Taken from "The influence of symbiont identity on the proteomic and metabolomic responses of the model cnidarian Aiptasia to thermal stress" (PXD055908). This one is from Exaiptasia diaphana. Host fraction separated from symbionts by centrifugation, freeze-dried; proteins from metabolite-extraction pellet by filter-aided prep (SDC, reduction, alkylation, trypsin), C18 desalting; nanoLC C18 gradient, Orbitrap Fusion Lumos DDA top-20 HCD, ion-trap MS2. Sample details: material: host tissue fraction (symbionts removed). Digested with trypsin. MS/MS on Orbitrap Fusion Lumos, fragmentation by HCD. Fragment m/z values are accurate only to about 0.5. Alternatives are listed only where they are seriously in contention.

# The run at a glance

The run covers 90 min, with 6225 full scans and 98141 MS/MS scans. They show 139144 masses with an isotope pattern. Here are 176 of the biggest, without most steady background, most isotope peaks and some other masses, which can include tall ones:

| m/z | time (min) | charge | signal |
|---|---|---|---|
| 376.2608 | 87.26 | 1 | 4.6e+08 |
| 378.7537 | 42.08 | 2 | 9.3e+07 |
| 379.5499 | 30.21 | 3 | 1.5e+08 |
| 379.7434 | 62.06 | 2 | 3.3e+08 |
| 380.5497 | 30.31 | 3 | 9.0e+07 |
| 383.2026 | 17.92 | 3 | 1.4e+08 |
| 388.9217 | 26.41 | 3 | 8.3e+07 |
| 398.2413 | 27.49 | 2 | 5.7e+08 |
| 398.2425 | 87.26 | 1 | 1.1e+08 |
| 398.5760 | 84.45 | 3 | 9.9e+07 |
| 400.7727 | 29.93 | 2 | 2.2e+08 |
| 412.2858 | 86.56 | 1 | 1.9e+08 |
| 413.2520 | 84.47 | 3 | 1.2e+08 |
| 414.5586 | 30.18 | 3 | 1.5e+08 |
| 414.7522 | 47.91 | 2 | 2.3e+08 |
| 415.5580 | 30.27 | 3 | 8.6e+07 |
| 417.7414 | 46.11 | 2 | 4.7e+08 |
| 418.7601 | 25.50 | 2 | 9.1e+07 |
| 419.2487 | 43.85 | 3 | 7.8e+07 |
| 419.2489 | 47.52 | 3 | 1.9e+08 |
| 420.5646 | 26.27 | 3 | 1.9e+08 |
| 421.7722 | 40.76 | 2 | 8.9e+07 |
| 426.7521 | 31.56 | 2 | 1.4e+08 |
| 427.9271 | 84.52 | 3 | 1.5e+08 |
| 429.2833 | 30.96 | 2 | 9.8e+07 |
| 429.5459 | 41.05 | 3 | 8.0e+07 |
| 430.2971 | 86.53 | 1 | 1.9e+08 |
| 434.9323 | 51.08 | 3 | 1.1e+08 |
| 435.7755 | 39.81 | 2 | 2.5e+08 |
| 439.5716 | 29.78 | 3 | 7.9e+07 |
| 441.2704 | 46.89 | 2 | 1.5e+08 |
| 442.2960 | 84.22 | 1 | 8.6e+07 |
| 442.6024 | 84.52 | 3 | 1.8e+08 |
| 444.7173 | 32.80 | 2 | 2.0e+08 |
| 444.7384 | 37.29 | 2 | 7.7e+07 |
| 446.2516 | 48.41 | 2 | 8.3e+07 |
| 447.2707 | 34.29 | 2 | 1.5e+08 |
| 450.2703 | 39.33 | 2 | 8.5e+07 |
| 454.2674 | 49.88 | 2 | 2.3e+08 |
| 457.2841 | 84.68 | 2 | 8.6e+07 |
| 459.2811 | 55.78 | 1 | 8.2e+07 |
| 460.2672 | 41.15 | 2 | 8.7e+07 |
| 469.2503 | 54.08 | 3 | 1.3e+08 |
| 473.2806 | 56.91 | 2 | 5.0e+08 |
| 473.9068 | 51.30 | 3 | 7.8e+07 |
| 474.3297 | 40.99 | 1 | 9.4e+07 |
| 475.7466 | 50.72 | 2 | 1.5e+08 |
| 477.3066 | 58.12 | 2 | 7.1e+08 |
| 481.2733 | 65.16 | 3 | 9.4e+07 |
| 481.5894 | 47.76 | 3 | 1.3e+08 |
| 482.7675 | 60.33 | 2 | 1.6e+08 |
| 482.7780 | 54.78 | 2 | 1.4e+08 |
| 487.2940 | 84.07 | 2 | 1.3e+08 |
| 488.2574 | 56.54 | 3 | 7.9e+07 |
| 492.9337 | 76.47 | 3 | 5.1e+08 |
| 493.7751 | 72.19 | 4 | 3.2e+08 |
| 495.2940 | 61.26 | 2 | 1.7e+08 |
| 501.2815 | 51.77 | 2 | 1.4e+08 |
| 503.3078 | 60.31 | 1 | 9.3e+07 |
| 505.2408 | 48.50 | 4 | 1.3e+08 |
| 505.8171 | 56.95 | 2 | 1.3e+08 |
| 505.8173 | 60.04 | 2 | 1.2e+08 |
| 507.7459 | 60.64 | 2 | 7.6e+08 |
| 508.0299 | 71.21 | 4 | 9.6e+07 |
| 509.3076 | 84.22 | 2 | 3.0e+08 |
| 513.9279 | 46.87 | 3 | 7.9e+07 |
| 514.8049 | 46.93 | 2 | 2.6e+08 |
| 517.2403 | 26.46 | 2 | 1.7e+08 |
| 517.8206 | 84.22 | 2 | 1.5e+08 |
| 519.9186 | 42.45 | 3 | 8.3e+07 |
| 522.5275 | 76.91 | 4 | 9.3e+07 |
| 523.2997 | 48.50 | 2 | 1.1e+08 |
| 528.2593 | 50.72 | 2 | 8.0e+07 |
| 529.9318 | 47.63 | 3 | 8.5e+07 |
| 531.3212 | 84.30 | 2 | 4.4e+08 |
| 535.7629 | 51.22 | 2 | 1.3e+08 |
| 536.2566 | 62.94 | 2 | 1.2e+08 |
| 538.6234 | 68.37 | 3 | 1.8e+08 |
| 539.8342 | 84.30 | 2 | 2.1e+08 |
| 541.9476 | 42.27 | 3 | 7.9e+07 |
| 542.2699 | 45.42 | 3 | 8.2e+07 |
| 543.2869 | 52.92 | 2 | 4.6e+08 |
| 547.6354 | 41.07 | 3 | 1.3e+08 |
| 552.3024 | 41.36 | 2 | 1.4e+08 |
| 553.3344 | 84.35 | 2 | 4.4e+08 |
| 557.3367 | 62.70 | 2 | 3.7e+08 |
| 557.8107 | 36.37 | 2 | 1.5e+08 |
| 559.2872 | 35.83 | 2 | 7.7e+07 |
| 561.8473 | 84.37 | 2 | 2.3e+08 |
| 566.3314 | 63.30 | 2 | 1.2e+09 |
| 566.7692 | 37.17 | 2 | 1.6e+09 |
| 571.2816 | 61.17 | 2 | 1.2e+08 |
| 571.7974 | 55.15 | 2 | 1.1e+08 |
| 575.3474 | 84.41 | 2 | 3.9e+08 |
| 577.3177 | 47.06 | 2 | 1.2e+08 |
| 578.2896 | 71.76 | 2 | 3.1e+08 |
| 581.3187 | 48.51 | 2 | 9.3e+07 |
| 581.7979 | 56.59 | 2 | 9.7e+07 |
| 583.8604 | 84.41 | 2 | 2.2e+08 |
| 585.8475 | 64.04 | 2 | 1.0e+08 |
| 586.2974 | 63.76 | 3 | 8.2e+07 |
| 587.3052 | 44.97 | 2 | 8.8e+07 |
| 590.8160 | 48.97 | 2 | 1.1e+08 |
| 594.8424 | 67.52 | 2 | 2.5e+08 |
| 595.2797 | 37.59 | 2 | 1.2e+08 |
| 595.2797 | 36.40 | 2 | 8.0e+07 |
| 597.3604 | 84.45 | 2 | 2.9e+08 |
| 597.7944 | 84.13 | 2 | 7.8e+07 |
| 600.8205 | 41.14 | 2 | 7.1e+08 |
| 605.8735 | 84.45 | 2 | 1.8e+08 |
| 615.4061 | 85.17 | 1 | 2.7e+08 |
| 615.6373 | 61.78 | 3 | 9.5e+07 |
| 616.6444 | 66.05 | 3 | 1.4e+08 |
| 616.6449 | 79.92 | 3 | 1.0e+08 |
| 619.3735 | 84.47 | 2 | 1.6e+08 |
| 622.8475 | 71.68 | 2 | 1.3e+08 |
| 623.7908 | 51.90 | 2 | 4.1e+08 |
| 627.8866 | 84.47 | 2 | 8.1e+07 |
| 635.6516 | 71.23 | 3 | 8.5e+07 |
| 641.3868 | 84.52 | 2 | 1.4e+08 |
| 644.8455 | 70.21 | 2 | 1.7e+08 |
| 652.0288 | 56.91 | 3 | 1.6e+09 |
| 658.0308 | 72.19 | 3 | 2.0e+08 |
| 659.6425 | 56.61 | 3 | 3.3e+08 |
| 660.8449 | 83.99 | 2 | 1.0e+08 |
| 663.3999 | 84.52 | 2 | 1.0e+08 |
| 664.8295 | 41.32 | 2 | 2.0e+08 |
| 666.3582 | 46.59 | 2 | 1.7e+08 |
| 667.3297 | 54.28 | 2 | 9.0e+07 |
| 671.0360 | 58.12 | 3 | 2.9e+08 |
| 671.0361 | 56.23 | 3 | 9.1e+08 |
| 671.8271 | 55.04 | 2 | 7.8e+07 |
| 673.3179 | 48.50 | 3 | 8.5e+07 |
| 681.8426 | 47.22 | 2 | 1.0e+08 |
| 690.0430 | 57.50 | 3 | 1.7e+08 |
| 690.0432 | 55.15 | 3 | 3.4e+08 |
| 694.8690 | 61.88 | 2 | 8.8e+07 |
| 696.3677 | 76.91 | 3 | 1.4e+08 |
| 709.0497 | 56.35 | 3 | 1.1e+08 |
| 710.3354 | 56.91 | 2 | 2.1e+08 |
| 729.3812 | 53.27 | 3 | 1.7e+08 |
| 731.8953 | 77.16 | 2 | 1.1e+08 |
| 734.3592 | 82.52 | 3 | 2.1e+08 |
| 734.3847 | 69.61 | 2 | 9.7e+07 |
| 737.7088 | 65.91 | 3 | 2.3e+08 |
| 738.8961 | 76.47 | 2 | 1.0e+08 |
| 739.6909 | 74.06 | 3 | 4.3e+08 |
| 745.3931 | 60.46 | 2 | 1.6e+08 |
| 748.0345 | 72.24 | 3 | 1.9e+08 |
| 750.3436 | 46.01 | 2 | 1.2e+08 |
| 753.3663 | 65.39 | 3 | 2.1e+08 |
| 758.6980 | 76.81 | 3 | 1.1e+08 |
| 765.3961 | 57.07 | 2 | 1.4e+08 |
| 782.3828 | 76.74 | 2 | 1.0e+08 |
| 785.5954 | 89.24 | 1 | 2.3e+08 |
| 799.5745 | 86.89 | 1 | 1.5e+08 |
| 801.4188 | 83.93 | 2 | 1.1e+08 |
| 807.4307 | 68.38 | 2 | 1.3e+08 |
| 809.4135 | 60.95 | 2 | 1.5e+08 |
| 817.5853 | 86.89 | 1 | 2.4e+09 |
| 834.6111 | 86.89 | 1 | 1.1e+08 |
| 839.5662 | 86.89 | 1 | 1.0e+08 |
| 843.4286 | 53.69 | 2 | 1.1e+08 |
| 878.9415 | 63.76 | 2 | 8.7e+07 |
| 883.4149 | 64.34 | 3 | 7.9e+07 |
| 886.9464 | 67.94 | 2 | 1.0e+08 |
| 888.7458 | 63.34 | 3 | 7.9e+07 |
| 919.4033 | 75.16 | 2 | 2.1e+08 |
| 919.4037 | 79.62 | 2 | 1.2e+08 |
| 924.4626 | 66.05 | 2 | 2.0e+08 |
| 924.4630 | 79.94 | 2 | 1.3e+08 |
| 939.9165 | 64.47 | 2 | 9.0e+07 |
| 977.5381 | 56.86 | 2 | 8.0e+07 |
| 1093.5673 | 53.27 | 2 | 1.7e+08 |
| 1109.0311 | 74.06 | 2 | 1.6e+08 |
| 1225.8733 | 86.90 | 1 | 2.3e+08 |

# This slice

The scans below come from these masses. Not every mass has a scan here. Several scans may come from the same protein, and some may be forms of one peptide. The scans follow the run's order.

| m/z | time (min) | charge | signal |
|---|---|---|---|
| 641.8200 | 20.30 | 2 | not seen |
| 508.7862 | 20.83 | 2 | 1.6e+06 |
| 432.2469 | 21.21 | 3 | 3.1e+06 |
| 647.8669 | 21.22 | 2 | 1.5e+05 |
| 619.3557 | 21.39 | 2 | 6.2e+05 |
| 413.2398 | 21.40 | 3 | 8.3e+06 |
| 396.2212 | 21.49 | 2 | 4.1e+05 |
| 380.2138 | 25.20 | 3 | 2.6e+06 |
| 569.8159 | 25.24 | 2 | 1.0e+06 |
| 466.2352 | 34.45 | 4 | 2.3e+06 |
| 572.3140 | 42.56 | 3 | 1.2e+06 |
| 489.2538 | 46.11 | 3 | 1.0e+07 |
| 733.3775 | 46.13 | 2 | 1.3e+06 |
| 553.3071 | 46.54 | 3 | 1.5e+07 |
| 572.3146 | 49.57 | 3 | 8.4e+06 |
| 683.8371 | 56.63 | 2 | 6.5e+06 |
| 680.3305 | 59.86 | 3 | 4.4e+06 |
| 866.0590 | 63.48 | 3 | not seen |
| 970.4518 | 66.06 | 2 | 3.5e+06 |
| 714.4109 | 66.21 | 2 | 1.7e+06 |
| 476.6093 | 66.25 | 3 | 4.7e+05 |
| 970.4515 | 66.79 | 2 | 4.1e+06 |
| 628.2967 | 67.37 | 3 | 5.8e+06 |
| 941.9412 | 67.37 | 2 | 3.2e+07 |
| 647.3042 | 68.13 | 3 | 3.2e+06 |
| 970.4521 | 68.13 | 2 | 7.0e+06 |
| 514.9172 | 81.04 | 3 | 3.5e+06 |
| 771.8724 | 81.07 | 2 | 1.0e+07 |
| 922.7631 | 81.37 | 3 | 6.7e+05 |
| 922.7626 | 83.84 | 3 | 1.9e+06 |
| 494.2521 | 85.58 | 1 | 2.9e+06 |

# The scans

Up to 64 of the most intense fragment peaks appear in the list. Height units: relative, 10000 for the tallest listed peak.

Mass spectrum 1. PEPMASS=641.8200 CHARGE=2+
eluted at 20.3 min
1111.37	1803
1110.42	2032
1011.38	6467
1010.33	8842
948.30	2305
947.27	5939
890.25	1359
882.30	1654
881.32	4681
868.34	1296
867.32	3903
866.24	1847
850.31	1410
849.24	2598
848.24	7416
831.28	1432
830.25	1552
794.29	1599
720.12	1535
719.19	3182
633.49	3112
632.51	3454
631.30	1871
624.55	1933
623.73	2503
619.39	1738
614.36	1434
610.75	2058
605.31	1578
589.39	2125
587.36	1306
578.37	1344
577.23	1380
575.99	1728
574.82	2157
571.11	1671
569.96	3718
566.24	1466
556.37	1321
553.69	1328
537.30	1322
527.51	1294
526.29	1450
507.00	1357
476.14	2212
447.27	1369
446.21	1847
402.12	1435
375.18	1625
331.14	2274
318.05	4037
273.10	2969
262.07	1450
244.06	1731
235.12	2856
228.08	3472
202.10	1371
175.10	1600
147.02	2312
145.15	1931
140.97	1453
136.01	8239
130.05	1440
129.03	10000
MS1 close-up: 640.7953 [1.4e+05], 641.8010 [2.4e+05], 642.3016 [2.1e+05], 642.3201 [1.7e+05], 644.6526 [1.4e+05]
Assigned peaks: y1 = 147.02 | y2 = 262.07 | y3 = 375.18 | y4 = 446.21 | y6 = 631.30 | y7 = 794.29 | y8 = 881.32 | y9 = 1010.33 | y10++ = 569.96 | b2 = 273.10 | b3 = 402.12 | y1-H2O = 129.03 | y2-H2O = 244.06 | b8-H2O = 890.25 | prec-H2O++ = 632.51 | imm. Y = 136.01 | y8 M+1 = 882.30 | y9 M+1 = 1011.38
Sequence: [+57.0215]-SKESYGQALDK
Estimated probability: 85%
Other possibilities: none in contention

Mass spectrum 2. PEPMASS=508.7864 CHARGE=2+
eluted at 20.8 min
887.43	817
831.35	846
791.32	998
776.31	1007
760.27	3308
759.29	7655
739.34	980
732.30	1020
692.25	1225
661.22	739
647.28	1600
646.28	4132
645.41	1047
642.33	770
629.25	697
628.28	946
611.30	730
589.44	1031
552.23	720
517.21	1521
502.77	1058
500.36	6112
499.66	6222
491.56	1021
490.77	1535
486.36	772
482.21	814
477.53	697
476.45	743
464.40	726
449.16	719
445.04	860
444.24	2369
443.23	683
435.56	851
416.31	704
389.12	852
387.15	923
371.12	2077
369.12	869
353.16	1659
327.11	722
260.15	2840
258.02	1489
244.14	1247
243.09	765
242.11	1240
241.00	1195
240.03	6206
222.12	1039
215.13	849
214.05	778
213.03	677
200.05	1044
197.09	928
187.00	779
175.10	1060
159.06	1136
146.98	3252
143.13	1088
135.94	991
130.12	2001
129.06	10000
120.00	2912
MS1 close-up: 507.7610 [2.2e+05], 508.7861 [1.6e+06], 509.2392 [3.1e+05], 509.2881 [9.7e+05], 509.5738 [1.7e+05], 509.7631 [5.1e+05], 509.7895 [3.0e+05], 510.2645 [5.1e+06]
Assigned peaks: y1 = 146.98 | y2 = 260.15 | y3 = 389.12 | y4 = 517.21 | y5 = 646.28 | y6 = 759.29 | y7 = 887.43 | y7++ = 444.24 | b2 = 258.02 | b3 = 371.12 | b5 = 628.28 | y1-H2O = 129.06 | y2-H2O = 242.11 | b2-H2O = 240.03 | b3-H2O = 353.16 | b4-H2O = 482.21 | b5-NH3 = 611.30 | b6-H2O = 739.34 | prec-H2O++ = 499.66 | y5 M+1 = 647.28 | y6 M+1 = 760.27
Sequence: EKIEQELK
Estimated probability: 98%
Other possibilities: none in contention

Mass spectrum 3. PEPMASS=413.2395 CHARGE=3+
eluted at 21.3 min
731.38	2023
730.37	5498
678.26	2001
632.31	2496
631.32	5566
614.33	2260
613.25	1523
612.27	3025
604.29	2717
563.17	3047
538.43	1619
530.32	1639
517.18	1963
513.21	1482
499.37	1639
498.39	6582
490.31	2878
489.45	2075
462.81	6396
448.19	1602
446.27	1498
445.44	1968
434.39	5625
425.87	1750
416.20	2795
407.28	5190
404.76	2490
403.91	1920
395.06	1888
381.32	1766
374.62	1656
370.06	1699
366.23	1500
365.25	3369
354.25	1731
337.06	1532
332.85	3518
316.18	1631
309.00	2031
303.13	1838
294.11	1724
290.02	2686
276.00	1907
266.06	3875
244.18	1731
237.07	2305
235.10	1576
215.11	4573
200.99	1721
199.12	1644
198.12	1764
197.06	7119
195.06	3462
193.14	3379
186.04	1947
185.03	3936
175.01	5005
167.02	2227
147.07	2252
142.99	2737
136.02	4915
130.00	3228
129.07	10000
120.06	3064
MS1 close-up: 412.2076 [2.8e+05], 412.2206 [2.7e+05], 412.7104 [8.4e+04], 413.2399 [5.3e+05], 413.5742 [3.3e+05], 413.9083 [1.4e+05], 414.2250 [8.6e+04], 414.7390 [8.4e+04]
Assigned peaks: y1 = 175.01 | y2 = 303.13 | y3 = 416.20 | y4 = 530.32 | y5 = 631.32 | y5++ = 316.18 | y6 = 730.37 | y7++ = 434.39 | y8++ = 462.81 | y9++ = 498.39 | y4-NH3 = 513.21 | a2 = 215.11 | prec-H2O+++ = 407.28 | y5 M+1 = 632.31 | y6 M+1 = 731.38
Sequence: ELAGHVTNLKR
Estimated probability: 99%
Other possibilities: none in contention

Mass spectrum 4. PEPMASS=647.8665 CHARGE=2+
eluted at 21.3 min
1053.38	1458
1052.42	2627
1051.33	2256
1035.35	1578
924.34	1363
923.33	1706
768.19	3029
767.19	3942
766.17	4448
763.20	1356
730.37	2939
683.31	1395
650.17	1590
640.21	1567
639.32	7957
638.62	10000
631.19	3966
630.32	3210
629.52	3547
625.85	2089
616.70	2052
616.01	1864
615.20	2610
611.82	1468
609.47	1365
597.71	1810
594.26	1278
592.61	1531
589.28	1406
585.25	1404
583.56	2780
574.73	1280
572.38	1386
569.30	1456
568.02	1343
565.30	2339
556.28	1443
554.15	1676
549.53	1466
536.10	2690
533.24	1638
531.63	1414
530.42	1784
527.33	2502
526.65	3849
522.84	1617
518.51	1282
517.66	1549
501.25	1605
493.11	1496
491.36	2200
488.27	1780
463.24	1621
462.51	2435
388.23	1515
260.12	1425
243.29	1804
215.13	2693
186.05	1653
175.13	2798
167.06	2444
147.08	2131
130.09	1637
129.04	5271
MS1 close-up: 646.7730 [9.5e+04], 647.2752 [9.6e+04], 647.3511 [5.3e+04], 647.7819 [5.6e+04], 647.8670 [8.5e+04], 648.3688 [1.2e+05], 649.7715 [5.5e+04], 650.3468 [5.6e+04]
Compared with scan 3, this peptide measures about 57.02 Da heavier. Recurring here: scan 3's y1, y4, y5 and y6. Moved by the same mass, divided by the ion's charge: scan 3's y8++ to 491.36, y9++ to 526.65.
Assigned peaks: y1 = 175.13 | y4 = 530.42 | y5 = 631.19 | y6 = 730.37 | y8++ = 491.36 | y9 = 1052.42 | y9++ = 526.65 | y10++ = 583.56 | b5 = 565.30 | a2 = 215.13 | prec-H2O++ = 638.62 | y9 M+1 = 1053.38
Sequence: ELAGH[+57.0215]VTNLKR
Estimated probability: 90%
Other possibilities: none in contention

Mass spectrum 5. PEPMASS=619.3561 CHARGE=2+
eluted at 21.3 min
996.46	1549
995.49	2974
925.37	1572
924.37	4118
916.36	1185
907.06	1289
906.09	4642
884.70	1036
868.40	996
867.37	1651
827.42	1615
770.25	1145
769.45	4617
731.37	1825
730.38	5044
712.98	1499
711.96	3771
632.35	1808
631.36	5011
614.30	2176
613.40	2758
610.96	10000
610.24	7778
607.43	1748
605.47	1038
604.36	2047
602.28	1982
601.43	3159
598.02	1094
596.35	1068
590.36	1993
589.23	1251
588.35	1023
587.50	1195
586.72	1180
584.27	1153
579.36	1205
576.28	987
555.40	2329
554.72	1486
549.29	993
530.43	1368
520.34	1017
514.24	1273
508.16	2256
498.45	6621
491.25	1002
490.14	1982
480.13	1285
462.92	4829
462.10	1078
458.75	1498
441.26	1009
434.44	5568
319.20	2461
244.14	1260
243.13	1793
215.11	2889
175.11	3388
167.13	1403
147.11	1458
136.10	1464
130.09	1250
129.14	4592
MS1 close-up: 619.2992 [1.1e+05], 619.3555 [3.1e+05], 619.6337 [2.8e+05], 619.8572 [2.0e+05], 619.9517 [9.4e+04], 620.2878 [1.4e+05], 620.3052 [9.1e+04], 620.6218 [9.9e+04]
The same neutral mass as scan 3, at another charge and at about the same time. Recurring here: scan 3's y1, y5, y6, y7++, y8++ and y9++.
Assigned peaks: y1 = 175.11 | y5 = 631.36 | y6 = 730.38 | y7 = 867.37 | y7++ = 434.44 | y8 = 924.37 | y8++ = 462.92 | y9 = 995.49 | y9++ = 498.45 | y10++ = 554.72 | b2 = 243.13 | b5 = 508.16 | b5-H2O = 490.14 | b6-H2O = 589.23 | a2 = 215.11 | prec-H2O++ = 610.24 | y5 M+1 = 632.35 | y6 M+1 = 731.37 | y7 M+1 = 868.40 | y8 M+1 = 925.37 | y9 M+1 = 996.46
Sequence: ELAGHVTNLKR
Estimated probability: 99%
Other possibilities: none in contention

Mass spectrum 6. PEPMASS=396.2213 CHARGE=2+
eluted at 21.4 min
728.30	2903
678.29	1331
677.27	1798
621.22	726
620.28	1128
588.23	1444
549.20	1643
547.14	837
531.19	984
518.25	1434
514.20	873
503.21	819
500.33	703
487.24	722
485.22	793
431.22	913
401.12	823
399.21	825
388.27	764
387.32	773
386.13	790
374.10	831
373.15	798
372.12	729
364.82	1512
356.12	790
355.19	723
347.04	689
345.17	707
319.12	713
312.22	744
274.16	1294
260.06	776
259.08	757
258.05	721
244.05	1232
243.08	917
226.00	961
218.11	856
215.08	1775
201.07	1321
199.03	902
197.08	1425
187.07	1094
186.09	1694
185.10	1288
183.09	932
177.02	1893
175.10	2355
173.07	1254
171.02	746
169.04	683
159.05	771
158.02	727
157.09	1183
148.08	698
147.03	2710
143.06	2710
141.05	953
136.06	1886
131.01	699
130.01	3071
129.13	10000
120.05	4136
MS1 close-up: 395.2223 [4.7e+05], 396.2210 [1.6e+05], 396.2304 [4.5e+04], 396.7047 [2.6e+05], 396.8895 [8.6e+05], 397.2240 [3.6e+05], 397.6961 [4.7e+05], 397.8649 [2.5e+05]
Assigned peaks: none
Sequence: unknown

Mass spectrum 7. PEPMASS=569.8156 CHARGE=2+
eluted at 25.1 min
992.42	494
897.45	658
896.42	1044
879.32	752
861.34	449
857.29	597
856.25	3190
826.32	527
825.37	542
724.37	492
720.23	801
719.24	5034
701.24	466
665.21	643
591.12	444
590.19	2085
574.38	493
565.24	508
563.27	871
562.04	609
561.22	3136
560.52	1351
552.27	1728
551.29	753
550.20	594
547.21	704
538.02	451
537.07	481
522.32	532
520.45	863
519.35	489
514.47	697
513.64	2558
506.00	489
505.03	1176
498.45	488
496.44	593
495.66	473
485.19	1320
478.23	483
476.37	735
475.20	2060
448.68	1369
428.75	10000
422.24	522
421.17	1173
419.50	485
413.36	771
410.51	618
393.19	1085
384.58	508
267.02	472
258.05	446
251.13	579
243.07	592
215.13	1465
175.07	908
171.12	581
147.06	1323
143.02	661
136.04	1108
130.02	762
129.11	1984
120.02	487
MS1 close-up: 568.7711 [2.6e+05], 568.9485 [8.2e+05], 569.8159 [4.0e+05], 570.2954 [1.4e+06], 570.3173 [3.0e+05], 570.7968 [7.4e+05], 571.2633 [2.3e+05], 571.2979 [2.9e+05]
Relative to scan 5, the neutral mass is about 99.08 Da lighter. Moved by the same mass, divided by the ion's charge: scan 5's y8 to 825.37 (y7 here), y8++ to 413.36 (y7++ here), y9 to 896.42 (y8 here), y9++ to 448.68 (y8++ here).
Assigned peaks: y1 = 147.06 | y4 = 475.20 | y5 = 574.38 | y7 = 825.37 | y7++ = 413.36 | y8 = 896.42 | y8++ = 448.68 | b5 = 565.24 | y1-H2O = 129.11 | b5-H2O = 547.21 | b8-H2O = 861.34 | a2 = 215.13 | prec-H2O++ = 561.22 | y4 M+1 = 476.37 | y8 M+1 = 897.45
Sequence: ELAGH[+57.0215]VTNLK
Estimated probability: 90%
Other possibilities: none in contention

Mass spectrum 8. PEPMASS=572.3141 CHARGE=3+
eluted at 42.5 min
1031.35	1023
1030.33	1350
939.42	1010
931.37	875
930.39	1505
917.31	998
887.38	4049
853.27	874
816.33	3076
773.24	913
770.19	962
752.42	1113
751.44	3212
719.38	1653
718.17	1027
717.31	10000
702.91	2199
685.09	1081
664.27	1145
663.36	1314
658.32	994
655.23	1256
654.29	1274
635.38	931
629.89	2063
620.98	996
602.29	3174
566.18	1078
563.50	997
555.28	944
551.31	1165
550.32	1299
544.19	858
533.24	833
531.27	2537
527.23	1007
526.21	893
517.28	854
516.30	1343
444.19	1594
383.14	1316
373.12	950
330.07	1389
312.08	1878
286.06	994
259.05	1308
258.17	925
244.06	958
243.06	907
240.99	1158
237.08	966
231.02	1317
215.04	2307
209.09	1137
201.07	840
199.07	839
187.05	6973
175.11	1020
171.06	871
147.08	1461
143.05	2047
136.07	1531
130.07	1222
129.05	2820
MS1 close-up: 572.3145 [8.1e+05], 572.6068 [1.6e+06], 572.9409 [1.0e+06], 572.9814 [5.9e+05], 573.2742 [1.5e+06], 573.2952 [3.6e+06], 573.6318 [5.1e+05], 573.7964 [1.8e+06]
Assigned peaks: y1 = 147.08 | y6 = 654.29 | y8 = 939.42 | b2 = 237.08 | b5 = 550.32 | b6 = 663.36 | b9++ = 531.27 | b12++ = 685.09 | y2-H2O = 258.17 | b5-NH3 = 533.24 | a2 = 209.09 | y2-NH3 or y5++ = 259.05 | b11++ or a6 = 635.38
Sequence: HVNQALID[+57.0215]LHAVAEK
Estimated probability: 75%
Other possibilities: none in contention

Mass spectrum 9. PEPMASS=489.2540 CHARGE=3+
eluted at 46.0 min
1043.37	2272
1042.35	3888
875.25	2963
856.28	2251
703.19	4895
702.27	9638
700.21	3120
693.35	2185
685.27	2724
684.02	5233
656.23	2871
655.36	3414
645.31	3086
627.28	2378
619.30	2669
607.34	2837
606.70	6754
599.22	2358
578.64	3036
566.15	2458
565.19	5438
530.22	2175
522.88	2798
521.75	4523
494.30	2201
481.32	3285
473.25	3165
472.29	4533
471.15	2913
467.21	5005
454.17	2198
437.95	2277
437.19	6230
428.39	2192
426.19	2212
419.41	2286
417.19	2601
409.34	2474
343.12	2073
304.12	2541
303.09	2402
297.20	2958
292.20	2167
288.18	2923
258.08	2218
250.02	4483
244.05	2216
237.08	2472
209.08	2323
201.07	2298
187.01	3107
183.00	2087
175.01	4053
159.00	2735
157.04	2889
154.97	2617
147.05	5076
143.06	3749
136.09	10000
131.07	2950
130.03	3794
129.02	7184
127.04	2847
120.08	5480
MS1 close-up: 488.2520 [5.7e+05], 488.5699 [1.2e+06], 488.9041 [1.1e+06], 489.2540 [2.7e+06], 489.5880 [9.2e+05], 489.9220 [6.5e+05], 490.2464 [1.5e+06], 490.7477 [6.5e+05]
Assigned peaks: y1 = 147.05 | y2 = 303.09 | y4 = 565.19 | y5 = 693.35 | y6 = 856.28 | y8 = 1042.35 | y8++ = 521.75 | y9++ = 578.64 | y10++ = 606.70 | y11++ = 655.36 | y11+++ = 437.19 | y12++ = 684.02 | b2 = 157.04 | b6 = 481.32 | a2 or y1-H2O = 129.02 | imm. F = 120.08 | imm. Y = 136.09 | y4 M+1 = 566.15 | y8 M+1 = 1043.37
Sequence: VGPGLGEYQFDRK
Estimated probability: 99%
Other possibilities: none in contention

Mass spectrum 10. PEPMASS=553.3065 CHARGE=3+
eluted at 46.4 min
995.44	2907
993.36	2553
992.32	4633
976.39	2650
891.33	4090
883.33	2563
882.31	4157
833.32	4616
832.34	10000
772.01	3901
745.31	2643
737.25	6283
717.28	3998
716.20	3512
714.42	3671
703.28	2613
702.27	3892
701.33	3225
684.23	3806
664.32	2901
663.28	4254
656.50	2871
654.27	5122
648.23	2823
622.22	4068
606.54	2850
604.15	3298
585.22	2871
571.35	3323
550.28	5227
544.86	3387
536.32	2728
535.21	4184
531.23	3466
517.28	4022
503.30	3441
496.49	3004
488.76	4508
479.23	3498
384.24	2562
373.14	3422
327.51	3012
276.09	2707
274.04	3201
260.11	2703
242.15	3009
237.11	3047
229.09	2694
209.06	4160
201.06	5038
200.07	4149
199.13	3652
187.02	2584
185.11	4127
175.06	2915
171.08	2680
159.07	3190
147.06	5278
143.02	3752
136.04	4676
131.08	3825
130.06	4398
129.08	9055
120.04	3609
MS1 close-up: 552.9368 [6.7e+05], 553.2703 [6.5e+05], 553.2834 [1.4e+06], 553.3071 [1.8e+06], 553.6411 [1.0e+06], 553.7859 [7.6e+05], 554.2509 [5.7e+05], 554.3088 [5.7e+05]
Assigned peaks: y1 = 147.06 | y2 = 276.09 | y5 = 517.28 | y6 = 654.27 | y7++ = 384.24 | y8 = 882.31 | y9 = 995.44 | b2 = 237.11 | b4 = 479.23 | b5 = 550.28 | b6 = 663.28 | b8 = 891.33 | b10++ = 571.35 | b11++ = 606.54 | b12++ = 656.50 | y1-H2O = 129.08 | a2 = 209.06 | y8 M+1 = 883.33
Sequence: HVNQALIDLHAVAEK
Estimated probability: 99%
Other possibilities: none in contention

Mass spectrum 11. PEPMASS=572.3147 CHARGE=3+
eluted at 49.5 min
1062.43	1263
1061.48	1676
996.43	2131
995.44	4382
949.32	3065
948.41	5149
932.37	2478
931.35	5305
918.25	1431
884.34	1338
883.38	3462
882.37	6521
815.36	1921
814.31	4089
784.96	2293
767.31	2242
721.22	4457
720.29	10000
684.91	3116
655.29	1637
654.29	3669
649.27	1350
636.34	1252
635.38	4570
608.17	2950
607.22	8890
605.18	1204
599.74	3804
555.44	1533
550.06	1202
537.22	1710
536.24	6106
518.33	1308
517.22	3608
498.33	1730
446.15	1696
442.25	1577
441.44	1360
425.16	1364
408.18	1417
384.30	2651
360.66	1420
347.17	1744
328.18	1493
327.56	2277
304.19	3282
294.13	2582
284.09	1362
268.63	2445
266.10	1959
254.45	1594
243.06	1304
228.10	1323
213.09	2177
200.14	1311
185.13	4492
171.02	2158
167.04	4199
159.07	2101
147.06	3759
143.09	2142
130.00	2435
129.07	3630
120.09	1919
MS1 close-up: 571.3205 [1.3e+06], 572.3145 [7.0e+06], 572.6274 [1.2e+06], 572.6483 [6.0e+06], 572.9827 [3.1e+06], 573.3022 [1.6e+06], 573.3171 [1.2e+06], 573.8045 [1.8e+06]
Compared with scan 10, the neutral mass is about 57.02 Da heavier. The peaks in common include that scan's y1, y5, y6, y7++, y8 and y9. Shifted by that mass, divided by the ion's charge: that scan's b2 to 294.13, b4 to 536.24, b5 to 607.22, b8 to 948.41, b10++ to 599.74.
Assigned peaks: y1 = 147.06 | y3 = 347.17 | y4 = 446.15 | y5 = 517.22 | y6 = 654.29 | y7 = 767.31 | y7++ = 384.30 | y8 = 882.37 | y9 = 995.44 | y9++ = 498.33 | b2 = 294.13 | b3 = 408.18 | b4 = 536.24 | b4++ = 268.63 | b5 = 607.22 | b5++ = 304.19 | b6++ = 360.66 | b8 = 948.41 | b9 = 1061.48 | b10++ = 599.74 | b11++ = 635.38 | b12++ = 684.91 | b14++ = 784.96 | y1-H2O = 129.07 | a1 = 167.04 | a2 = 266.10 | b6 or b13++ = 720.29 | y5 M+1 = 518.33 | b4 M+1 = 537.22 | b5 M+1 = 608.17 | y6 M+1 = 655.29 | y8 M+1 = 883.38 | b8 M+1 = 949.32 | y9 M+1 = 996.43 | b9 M+1 = 1062.43
Sequence: H[+57.0215]VNQALIDLHAVAEK
Estimated probability: 65%
Other possibilities: [+57.0215]-HVNQALIDLHAVAEK [5%]
Localization is not certain.

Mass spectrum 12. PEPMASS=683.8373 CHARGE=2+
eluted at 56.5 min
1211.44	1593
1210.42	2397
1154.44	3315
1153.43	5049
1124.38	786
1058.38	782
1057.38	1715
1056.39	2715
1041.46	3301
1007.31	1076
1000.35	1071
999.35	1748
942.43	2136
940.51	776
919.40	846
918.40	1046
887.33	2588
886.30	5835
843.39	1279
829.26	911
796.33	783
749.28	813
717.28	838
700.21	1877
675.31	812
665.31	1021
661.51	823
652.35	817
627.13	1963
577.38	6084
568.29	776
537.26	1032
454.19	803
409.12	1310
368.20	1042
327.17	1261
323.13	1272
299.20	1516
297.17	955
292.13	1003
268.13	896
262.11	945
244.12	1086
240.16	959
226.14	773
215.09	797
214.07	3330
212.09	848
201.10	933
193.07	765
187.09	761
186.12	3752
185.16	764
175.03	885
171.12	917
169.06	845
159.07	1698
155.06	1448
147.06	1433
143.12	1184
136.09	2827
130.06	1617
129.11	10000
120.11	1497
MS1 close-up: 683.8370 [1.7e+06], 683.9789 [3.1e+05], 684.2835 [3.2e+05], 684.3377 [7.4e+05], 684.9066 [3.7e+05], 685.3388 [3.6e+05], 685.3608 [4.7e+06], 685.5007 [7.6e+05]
Assigned peaks: none
Sequence: unidentified

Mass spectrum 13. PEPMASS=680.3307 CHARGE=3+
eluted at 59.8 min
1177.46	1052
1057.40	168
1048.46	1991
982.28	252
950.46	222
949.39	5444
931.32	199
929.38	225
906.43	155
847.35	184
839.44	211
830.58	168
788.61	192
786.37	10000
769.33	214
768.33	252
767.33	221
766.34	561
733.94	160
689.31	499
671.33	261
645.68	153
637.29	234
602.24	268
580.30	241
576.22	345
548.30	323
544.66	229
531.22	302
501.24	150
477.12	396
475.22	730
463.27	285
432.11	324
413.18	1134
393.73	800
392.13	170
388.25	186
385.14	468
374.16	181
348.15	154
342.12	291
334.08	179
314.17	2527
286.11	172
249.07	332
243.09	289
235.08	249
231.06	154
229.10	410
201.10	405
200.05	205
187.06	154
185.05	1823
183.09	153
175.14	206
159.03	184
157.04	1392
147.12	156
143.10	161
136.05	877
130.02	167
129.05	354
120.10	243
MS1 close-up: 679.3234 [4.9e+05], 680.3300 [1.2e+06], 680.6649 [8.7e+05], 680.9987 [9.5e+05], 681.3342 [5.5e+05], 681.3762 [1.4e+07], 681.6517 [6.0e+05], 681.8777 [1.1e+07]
Assigned peaks: y2 = 249.07 | y4 = 463.27 | y8 = 982.28 | y13++ = 786.37 | b3++ = 157.04 | b6 = 580.30 | b8 = 766.34 | b9 = 929.38 | b15++ = 839.44 | imm. F = 120.10 | imm. Y = 136.05 | b8 M+1 = 767.33
Sequence: RVGPGLGEYQFDKETLDD
Estimated probability: 99%
Other possibilities: none in contention

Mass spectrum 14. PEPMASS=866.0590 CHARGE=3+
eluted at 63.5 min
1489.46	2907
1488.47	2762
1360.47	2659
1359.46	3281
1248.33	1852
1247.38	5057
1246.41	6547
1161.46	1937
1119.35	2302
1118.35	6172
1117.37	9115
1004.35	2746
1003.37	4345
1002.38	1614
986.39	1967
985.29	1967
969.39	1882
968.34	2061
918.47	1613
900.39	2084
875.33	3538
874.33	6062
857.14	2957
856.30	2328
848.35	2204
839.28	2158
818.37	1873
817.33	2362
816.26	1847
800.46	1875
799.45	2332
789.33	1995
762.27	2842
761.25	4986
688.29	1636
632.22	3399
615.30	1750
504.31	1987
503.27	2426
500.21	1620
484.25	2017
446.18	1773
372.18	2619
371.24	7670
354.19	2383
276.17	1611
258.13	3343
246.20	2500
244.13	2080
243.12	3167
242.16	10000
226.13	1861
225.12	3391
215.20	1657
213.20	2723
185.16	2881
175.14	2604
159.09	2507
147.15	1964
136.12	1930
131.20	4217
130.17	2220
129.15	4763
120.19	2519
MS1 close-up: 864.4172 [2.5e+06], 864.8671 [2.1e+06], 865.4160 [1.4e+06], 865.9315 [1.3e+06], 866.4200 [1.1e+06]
Assigned peaks: y1 = 147.15 | y2 = 276.17 | y6 = 688.29 | y7 = 789.33 | b6 = 816.26 | b7 = 1002.38 | b20++ = 1161.46 | y1-H2O = 129.15 | y8-NH3 = 900.39 | b7-NH3 = 985.29 | imm. W = 159.09
Sequence: [+57.0215]-KPEC[+57.0215]DEWGTGLDSM[+15.9949]QTALDLEK
Estimated probability: 20%
Other possibilities: KPE[+57.0215]C[+57.0215]DEWGTGLDSM[+15.9949]QTALDLEK [15%]
Localization is not certain.

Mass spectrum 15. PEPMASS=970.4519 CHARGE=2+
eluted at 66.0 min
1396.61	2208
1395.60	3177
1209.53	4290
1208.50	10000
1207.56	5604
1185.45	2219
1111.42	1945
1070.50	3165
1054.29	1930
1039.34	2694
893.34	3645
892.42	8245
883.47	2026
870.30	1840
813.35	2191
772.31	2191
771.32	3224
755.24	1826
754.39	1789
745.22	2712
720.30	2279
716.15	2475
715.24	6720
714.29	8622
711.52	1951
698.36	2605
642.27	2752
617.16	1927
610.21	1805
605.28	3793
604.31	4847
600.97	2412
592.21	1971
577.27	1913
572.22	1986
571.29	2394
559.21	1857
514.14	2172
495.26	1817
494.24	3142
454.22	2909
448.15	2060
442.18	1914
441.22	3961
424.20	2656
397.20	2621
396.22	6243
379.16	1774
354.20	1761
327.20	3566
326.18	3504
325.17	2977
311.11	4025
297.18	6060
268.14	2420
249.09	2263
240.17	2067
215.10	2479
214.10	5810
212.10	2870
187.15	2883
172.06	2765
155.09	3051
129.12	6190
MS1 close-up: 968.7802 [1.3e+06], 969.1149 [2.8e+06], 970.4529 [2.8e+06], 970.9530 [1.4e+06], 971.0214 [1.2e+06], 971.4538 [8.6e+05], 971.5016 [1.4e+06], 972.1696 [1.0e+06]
Assigned peaks: y2 = 249.09 | y6 = 720.30 | y7 = 892.42 | y8 = 1039.34 | b4 = 311.11 | b5 = 424.20 | b7 = 610.21 | b8-H2O = 755.24 | b9-H2O = 883.47 | a2 = 129.12 | a5 = 396.22 | y5 or b7-H2O = 592.21 | y7 M+1 = 893.34
Sequence: VGPGLGEYQFD[+57.0215]KETLDD
Estimated probability: 30%
Other possibilities: none in contention

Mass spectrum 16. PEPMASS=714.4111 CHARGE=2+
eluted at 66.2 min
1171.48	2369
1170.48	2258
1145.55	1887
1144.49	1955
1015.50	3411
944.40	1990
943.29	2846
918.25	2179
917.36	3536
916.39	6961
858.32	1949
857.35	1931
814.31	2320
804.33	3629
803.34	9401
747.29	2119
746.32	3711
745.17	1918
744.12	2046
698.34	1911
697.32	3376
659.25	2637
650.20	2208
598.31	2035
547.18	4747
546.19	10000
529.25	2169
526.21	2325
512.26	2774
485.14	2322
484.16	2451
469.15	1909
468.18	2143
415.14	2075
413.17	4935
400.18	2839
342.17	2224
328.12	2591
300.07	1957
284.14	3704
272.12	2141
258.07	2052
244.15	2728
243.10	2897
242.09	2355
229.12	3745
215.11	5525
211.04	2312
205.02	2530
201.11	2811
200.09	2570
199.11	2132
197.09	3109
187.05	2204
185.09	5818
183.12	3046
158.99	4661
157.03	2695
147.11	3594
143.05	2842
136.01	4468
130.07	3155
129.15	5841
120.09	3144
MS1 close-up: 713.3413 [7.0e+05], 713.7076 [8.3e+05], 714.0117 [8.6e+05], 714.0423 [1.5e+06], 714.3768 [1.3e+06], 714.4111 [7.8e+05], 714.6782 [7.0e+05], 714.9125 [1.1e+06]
Assigned peaks: y1 = 147.11 | y5 = 546.19 | y6 = 659.25 | y7 = 746.32 | y8 = 803.34 | y9 = 916.39 | y10 = 1015.50 | y11 = 1144.49 | b2 = 185.09 | b3 = 284.14 | b4 = 413.17 | b5 = 512.26 | y5-NH3 = 529.25 | a2 = 157.03 | a5 = 484.16 | y5 M+1 = 547.18 | y7 M+1 = 747.29 | y8 M+1 = 804.33 | y9 M+1 = 917.36
Sequence: ALVEVLGSLPSNTK
Estimated probability: 99%
Other possibilities: none in contention

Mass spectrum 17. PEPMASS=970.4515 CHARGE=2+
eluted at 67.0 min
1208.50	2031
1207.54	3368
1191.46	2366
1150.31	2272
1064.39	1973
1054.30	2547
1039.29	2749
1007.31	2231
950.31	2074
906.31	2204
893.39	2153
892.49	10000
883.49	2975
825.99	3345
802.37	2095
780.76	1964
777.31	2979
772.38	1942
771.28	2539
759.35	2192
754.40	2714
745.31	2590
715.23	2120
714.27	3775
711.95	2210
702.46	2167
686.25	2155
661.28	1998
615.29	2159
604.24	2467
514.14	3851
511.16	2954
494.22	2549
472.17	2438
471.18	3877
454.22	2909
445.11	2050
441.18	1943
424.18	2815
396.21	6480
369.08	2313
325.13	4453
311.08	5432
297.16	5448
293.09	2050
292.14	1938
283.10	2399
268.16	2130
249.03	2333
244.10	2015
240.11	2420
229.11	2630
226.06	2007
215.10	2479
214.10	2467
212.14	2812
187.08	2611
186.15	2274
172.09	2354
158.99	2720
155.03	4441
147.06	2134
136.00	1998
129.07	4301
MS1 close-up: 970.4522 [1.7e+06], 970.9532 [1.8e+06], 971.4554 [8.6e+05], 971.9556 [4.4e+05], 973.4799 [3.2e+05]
Assigned peaks: y2 = 249.03 | y6 = 777.31 | y8 = 1039.29 | b4 = 311.08 | b5 = 424.18 | y4-H2O = 445.11 | b4-H2O = 293.09 | a2 = 129.07 | a3 = 226.06 | a4 = 283.10 | a5 = 396.21 | a8 = 745.31 | y15++ or y7 = 892.49 | imm. Y = 136.00
Sequence: VGPGLGEYQFDKE[+57.0215]TLDD
Estimated probability: 30%
Other possibilities: none in contention

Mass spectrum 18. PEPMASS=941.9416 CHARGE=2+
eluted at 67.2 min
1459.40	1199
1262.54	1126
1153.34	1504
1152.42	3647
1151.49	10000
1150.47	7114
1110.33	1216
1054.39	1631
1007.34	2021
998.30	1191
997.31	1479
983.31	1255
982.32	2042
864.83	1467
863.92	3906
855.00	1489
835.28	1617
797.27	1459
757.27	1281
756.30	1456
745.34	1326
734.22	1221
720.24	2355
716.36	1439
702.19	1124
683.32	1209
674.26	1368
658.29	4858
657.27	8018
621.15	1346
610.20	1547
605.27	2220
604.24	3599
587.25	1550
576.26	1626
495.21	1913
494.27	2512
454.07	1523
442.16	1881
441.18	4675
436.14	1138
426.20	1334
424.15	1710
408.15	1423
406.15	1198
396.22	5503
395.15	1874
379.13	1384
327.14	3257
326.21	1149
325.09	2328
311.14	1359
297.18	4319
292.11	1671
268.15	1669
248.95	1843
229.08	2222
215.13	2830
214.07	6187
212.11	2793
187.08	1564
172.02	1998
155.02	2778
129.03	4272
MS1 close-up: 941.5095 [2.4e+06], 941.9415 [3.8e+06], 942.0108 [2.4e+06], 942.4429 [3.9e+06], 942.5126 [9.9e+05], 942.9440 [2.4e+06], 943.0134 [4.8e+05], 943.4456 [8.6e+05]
Compared with scan 13, this peptide measures about 156.10 Da lighter. Recurring here: scan 13's y2 and y8. Moved by the same mass: that scan's b6 to 424.15 (b5 here), b8 to 610.20 (b7 here).
Assigned peaks: y2 = 248.95 | y6 = 720.24 | y7 = 835.28 | y8 = 982.32 | y9 = 1110.33 | y12 = 1459.40 | y15++ = 863.92 | b4 = 311.14 | b5 = 424.15 | b7 = 610.20 | b5-H2O = 406.15 | a2 = 129.03 | a5 = 396.22 | y8 M+1 = 983.31
Sequence: VGPGLGEYQFDKETLDD
Estimated probability: 90%
Other possibilities: none in contention

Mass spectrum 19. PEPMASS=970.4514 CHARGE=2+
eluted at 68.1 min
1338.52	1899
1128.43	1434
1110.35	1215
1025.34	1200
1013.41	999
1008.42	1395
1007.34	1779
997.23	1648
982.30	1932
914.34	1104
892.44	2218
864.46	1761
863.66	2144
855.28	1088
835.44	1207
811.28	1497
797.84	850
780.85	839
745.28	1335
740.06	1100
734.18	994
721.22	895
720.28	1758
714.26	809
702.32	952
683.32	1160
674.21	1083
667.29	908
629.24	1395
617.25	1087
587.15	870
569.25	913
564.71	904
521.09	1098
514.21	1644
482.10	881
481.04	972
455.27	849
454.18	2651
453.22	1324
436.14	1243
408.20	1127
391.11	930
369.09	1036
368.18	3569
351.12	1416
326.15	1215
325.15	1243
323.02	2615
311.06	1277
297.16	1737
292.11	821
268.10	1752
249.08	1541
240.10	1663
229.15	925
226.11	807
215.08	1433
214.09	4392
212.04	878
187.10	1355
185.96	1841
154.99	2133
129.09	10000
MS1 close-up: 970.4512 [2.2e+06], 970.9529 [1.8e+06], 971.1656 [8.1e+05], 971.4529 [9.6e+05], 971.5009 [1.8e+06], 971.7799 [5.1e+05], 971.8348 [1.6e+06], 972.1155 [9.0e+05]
Compared with scan 18, this peptide measures about 57.02 Da heavier. The peaks in common include that scan's y2, y6, y7, y8 and y9. Moved by the same mass, divided by the ion's charge: scan 18's b4 to 368.18, b7 to 667.29, y15++ to 892.44 (y16++ here).
Assigned peaks: y2 = 249.08 | y6 = 720.28 | y7 = 835.44 | y8 = 982.30 | y9 = 1110.35 | y16++ = 892.44 | b2 = 214.09 | b3 = 311.06 | b4 = 368.18 | b7 = 667.29 | a1 = 129.09 | a5 = 453.22 | b4 M+1 = 369.09 | y6 M+1 = 721.22
Sequence: [+57.0215]-VGPGLGEYQFDKETLDD
Estimated probability: 90%
Other possibilities: none in contention

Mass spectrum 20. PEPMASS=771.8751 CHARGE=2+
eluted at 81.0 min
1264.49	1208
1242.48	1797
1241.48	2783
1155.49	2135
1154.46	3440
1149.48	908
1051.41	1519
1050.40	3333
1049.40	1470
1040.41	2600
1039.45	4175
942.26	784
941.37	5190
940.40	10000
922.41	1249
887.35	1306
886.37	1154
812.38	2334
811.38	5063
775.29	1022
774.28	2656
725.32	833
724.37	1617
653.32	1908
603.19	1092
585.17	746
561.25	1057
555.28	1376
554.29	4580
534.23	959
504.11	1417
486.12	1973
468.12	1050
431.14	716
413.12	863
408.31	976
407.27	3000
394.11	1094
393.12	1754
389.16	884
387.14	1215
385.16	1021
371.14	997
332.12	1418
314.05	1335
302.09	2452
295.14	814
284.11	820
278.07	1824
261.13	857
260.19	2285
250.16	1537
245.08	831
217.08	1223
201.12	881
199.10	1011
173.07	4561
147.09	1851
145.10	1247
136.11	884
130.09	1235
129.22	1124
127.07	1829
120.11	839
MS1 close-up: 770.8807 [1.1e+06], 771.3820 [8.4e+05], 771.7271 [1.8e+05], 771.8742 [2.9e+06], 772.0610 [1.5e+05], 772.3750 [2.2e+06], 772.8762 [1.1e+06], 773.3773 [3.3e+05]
Assigned peaks: y1 = 147.09 | y2 = 260.19 | y3 = 407.27 | y4 = 554.29 | y5 = 653.32 | y6 = 724.37 | y7 = 811.38 | y8 = 940.40 | y9 = 1039.45 | y10 = 1154.46 | y11 = 1241.48 | b2 = 173.07 | b3 = 302.09 | b4 = 389.16 | b5 = 504.11 | b6 = 603.19 | y1-NH3 = 130.09 | y8-H2O = 922.41 | b3-H2O = 284.11 | b4-H2O = 371.14 | b5-H2O = 486.12 | b6-H2O = 585.17 | a2 = 145.10 | imm. F = 120.11 | y3 M+1 = 408.31 | y4 M+1 = 555.28 | y6 M+1 = 725.32 | y7 M+1 = 812.38 | y8 M+1 = 941.37 | y9 M+1 = 1040.41 | y10 M+1 = 1155.49 | y11 M+1 = 1242.48
Sequence: GDESDVESAVFFLK
Estimated probability: 99%
Other possibilities: none in contention

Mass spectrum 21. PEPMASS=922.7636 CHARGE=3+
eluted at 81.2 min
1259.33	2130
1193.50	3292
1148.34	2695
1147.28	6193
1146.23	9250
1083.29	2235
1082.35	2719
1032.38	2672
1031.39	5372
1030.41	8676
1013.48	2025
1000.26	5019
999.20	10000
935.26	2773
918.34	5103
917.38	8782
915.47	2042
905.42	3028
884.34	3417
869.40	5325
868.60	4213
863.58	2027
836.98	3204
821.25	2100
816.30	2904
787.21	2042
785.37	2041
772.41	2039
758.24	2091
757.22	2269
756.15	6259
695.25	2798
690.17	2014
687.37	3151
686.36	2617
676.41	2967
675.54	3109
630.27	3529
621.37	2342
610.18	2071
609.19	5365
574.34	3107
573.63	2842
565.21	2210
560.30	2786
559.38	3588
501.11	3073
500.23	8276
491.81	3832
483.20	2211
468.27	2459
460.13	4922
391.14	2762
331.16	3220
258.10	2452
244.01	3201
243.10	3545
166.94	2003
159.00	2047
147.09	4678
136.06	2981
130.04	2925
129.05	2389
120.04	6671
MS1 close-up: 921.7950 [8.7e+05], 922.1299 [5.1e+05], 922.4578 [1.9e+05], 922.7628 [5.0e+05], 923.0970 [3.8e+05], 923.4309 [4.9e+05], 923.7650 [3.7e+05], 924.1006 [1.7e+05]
Assigned peaks: y1 = 147.09 | y3 = 331.16 | y4 = 460.13 | y5 = 559.38 | y6 = 687.37 | y7 = 816.30 | y8 = 917.38 | y9 = 1030.41 | y10 = 1193.50 | y12++ = 690.17 | b5 = 609.19 | b6 = 756.15 | b8 = 999.20 | b8++ = 500.23 | b9 = 1146.23 | b9++ = 573.63 | b10 = 1259.33 | b10++ = 630.27 | b11++ = 695.25 | b13++ = 787.21 | b14++ = 868.60 | y1-H2O = 129.05 | y1-NH3 = 130.04 | y9-NH3 = 1013.48 | a1 = 166.94 | y15++ or b7 = 884.34 | imm. F = 120.04 | imm. Y = 136.06 | b5 M+1 = 610.18 | b6 M+1 = 757.22 | y8 M+1 = 918.34 | b8 M+1 = 1000.26 | y9 M+1 = 1031.39 | b9 M+1 = 1147.28
Sequence: H[+57.0215]GDNQM[+15.9949]QDFLEANYLTEQVEAIK
Estimated probability: 45%
Other possibilities: HGD[+57.0215]NQM[+15.9949]QDFLEANYLTEQVEAIK [15%]; [+57.0215]-HGDNQM[+15.9949]QDFLEANYLTEQVEAIK [10%]
Localization is not certain.

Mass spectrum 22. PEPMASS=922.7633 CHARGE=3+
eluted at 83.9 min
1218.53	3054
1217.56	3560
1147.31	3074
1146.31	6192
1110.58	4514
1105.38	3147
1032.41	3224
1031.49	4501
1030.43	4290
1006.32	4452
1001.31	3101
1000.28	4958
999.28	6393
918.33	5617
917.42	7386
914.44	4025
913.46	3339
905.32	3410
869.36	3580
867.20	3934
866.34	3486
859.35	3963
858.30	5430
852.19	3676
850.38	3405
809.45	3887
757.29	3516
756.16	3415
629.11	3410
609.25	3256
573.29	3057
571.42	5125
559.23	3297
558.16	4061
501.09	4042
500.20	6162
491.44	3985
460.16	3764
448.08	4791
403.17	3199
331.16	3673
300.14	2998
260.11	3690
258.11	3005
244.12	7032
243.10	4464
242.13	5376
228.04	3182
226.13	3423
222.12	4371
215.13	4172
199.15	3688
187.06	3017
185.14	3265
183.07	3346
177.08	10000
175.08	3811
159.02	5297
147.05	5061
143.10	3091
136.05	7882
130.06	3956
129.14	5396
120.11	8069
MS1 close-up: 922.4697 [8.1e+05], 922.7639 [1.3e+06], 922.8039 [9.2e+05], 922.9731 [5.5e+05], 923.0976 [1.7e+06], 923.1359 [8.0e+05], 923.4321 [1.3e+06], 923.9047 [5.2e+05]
Assigned peaks: y1 = 147.05 | y2 = 260.11 | y3 = 331.16 | y4 = 460.16 | y5 = 559.23 | y8 = 917.42 | y9 = 1030.43 | b5 = 609.25 | b6 = 756.16 | b8 = 999.28 | b8++ = 500.20 | b9 = 1146.31 | y2-H2O = 242.13 | imm. F = 120.11 | imm. Y = 136.05 | b8 M+1 = 1000.28 | b9 M+1 = 1147.31
Sequence: H[+57.0215]GDNQM[+15.9949]QDFLEANYLTEQVEAIK
Estimated probability: 30%
Other possibilities: [+57.0215]-HGDNQM[+15.9949]QDFLEANYLTEQVEAIK [30%]; HGD[+57.0215]NQM[+15.9949]QDFLEANYLTEQVEAIK [10%]
Localization is not certain.

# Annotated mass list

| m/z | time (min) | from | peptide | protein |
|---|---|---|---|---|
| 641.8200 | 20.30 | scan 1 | [+57.0215]-SKESYGQALDK | 14-3-3 domain-containing protein (A0A913XG32) |
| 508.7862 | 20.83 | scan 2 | EKIEQELK | 14-3-3 domain-containing protein (A0A913XG32) |
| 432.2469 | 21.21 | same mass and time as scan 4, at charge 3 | ELAGH[+57.0215]VTNLKR | Ferritin (A0A913XC47) |
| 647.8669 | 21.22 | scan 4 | ELAGH[+57.0215]VTNLKR | Ferritin (A0A913XC47) |
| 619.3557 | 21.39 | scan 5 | ELAGHVTNLKR | Ferritin (A0A913XC47) |
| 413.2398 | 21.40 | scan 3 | ELAGHVTNLKR | Ferritin (A0A913XC47) |
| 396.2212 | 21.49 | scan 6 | unassigned | - |
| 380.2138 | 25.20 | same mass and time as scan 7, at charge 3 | ELAGH[+57.0215]VTNLK | Ferritin (A0A913XC47) |
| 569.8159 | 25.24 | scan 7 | ELAGH[+57.0215]VTNLK | Ferritin (A0A913XC47) |
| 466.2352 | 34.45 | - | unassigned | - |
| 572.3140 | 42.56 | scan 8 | HVNQALID[+57.0215]LHAVAEK (uncertain) | Ferritin (A0A913XC47), if the peptide is right |
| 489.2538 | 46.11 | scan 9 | VGPGLGEYQFDRK | a variant or close relative of Ferritin (A0A913XC47) |
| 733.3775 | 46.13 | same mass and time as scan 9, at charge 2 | VGPGLGEYQFDRK | a variant or close relative of Ferritin (A0A913XC47) |
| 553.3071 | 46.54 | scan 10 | HVNQALIDLHAVAEK | Ferritin (A0A913XC47) |
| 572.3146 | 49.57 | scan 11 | H[+57.0215]VNQALIDLHAVAEK (uncertain) | Ferritin (A0A913XC47), if the peptide is right |
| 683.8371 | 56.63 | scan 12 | unassigned | - |
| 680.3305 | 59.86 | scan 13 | RVGPGLGEYQFDKETLDD | Ferritin (A0A913XC47) |
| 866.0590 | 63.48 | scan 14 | [+57.0215]-KPEC[+57.0215]DEWGTGLDSM[+15.9949]QTALDLEK (only a guess) | Ferritin (A0A913XC47), if the peptide is right |
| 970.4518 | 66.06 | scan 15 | VGPGLGEYQFD[+57.0215]KETLDD (only a guess) | Ferritin (A0A913XC47), if the peptide is right |
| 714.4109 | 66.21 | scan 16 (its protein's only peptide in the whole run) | ALVEVLGSLPSNTK | hydroxyacylglutathione hydrolase (A0A913Y3I7) (rests on one peptide) |
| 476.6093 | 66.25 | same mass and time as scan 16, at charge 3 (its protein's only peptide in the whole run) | ALVEVLGSLPSNTK | hydroxyacylglutathione hydrolase (A0A913Y3I7) (rests on one peptide) |
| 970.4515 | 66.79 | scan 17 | VGPGLGEYQFDKE[+57.0215]TLDD (only a guess) | Ferritin (A0A913XC47), if the peptide is right |
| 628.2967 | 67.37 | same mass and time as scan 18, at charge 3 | VGPGLGEYQFDKETLDD | Ferritin (A0A913XC47) |
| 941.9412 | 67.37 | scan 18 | VGPGLGEYQFDKETLDD | Ferritin (A0A913XC47) |
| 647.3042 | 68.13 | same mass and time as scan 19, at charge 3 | [+57.0215]-VGPGLGEYQFDKETLDD | Ferritin (A0A913XC47) |
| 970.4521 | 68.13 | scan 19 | [+57.0215]-VGPGLGEYQFDKETLDD | Ferritin (A0A913XC47) |
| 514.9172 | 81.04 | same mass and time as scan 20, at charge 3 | GDESDVESAVFFLK | 14-3-3 domain-containing protein (A0A913XG32) |
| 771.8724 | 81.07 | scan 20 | GDESDVESAVFFLK | 14-3-3 domain-containing protein (A0A913XG32) |
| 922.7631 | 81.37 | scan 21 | H[+57.0215]GDNQM[+15.9949]QDFLEANYLTEQVEAIK (only a guess) | Ferritin (A0A913XC47), if the peptide is right |
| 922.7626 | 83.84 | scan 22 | H[+57.0215]GDNQM[+15.9949]QDFLEANYLTEQVEAIK (only a guess) | Ferritin (A0A913XC47), if the peptide is right |
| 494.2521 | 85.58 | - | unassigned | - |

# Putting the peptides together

- Scans 1, 2 and 20: 3 peptides of 14-3-3 domain-containing protein (A0A913XG32). These scans cover residues 86-93, 111-124 and 149-159 of its 244 residues.
- Scans 3, 4, 5, 7, 9, 10, 13, 18 and 19: 6 peptides of Ferritin (A0A913XC47) or of its close relatives. Scans 8, 11, 14, 15, 17, 21 and 22 may belong here too.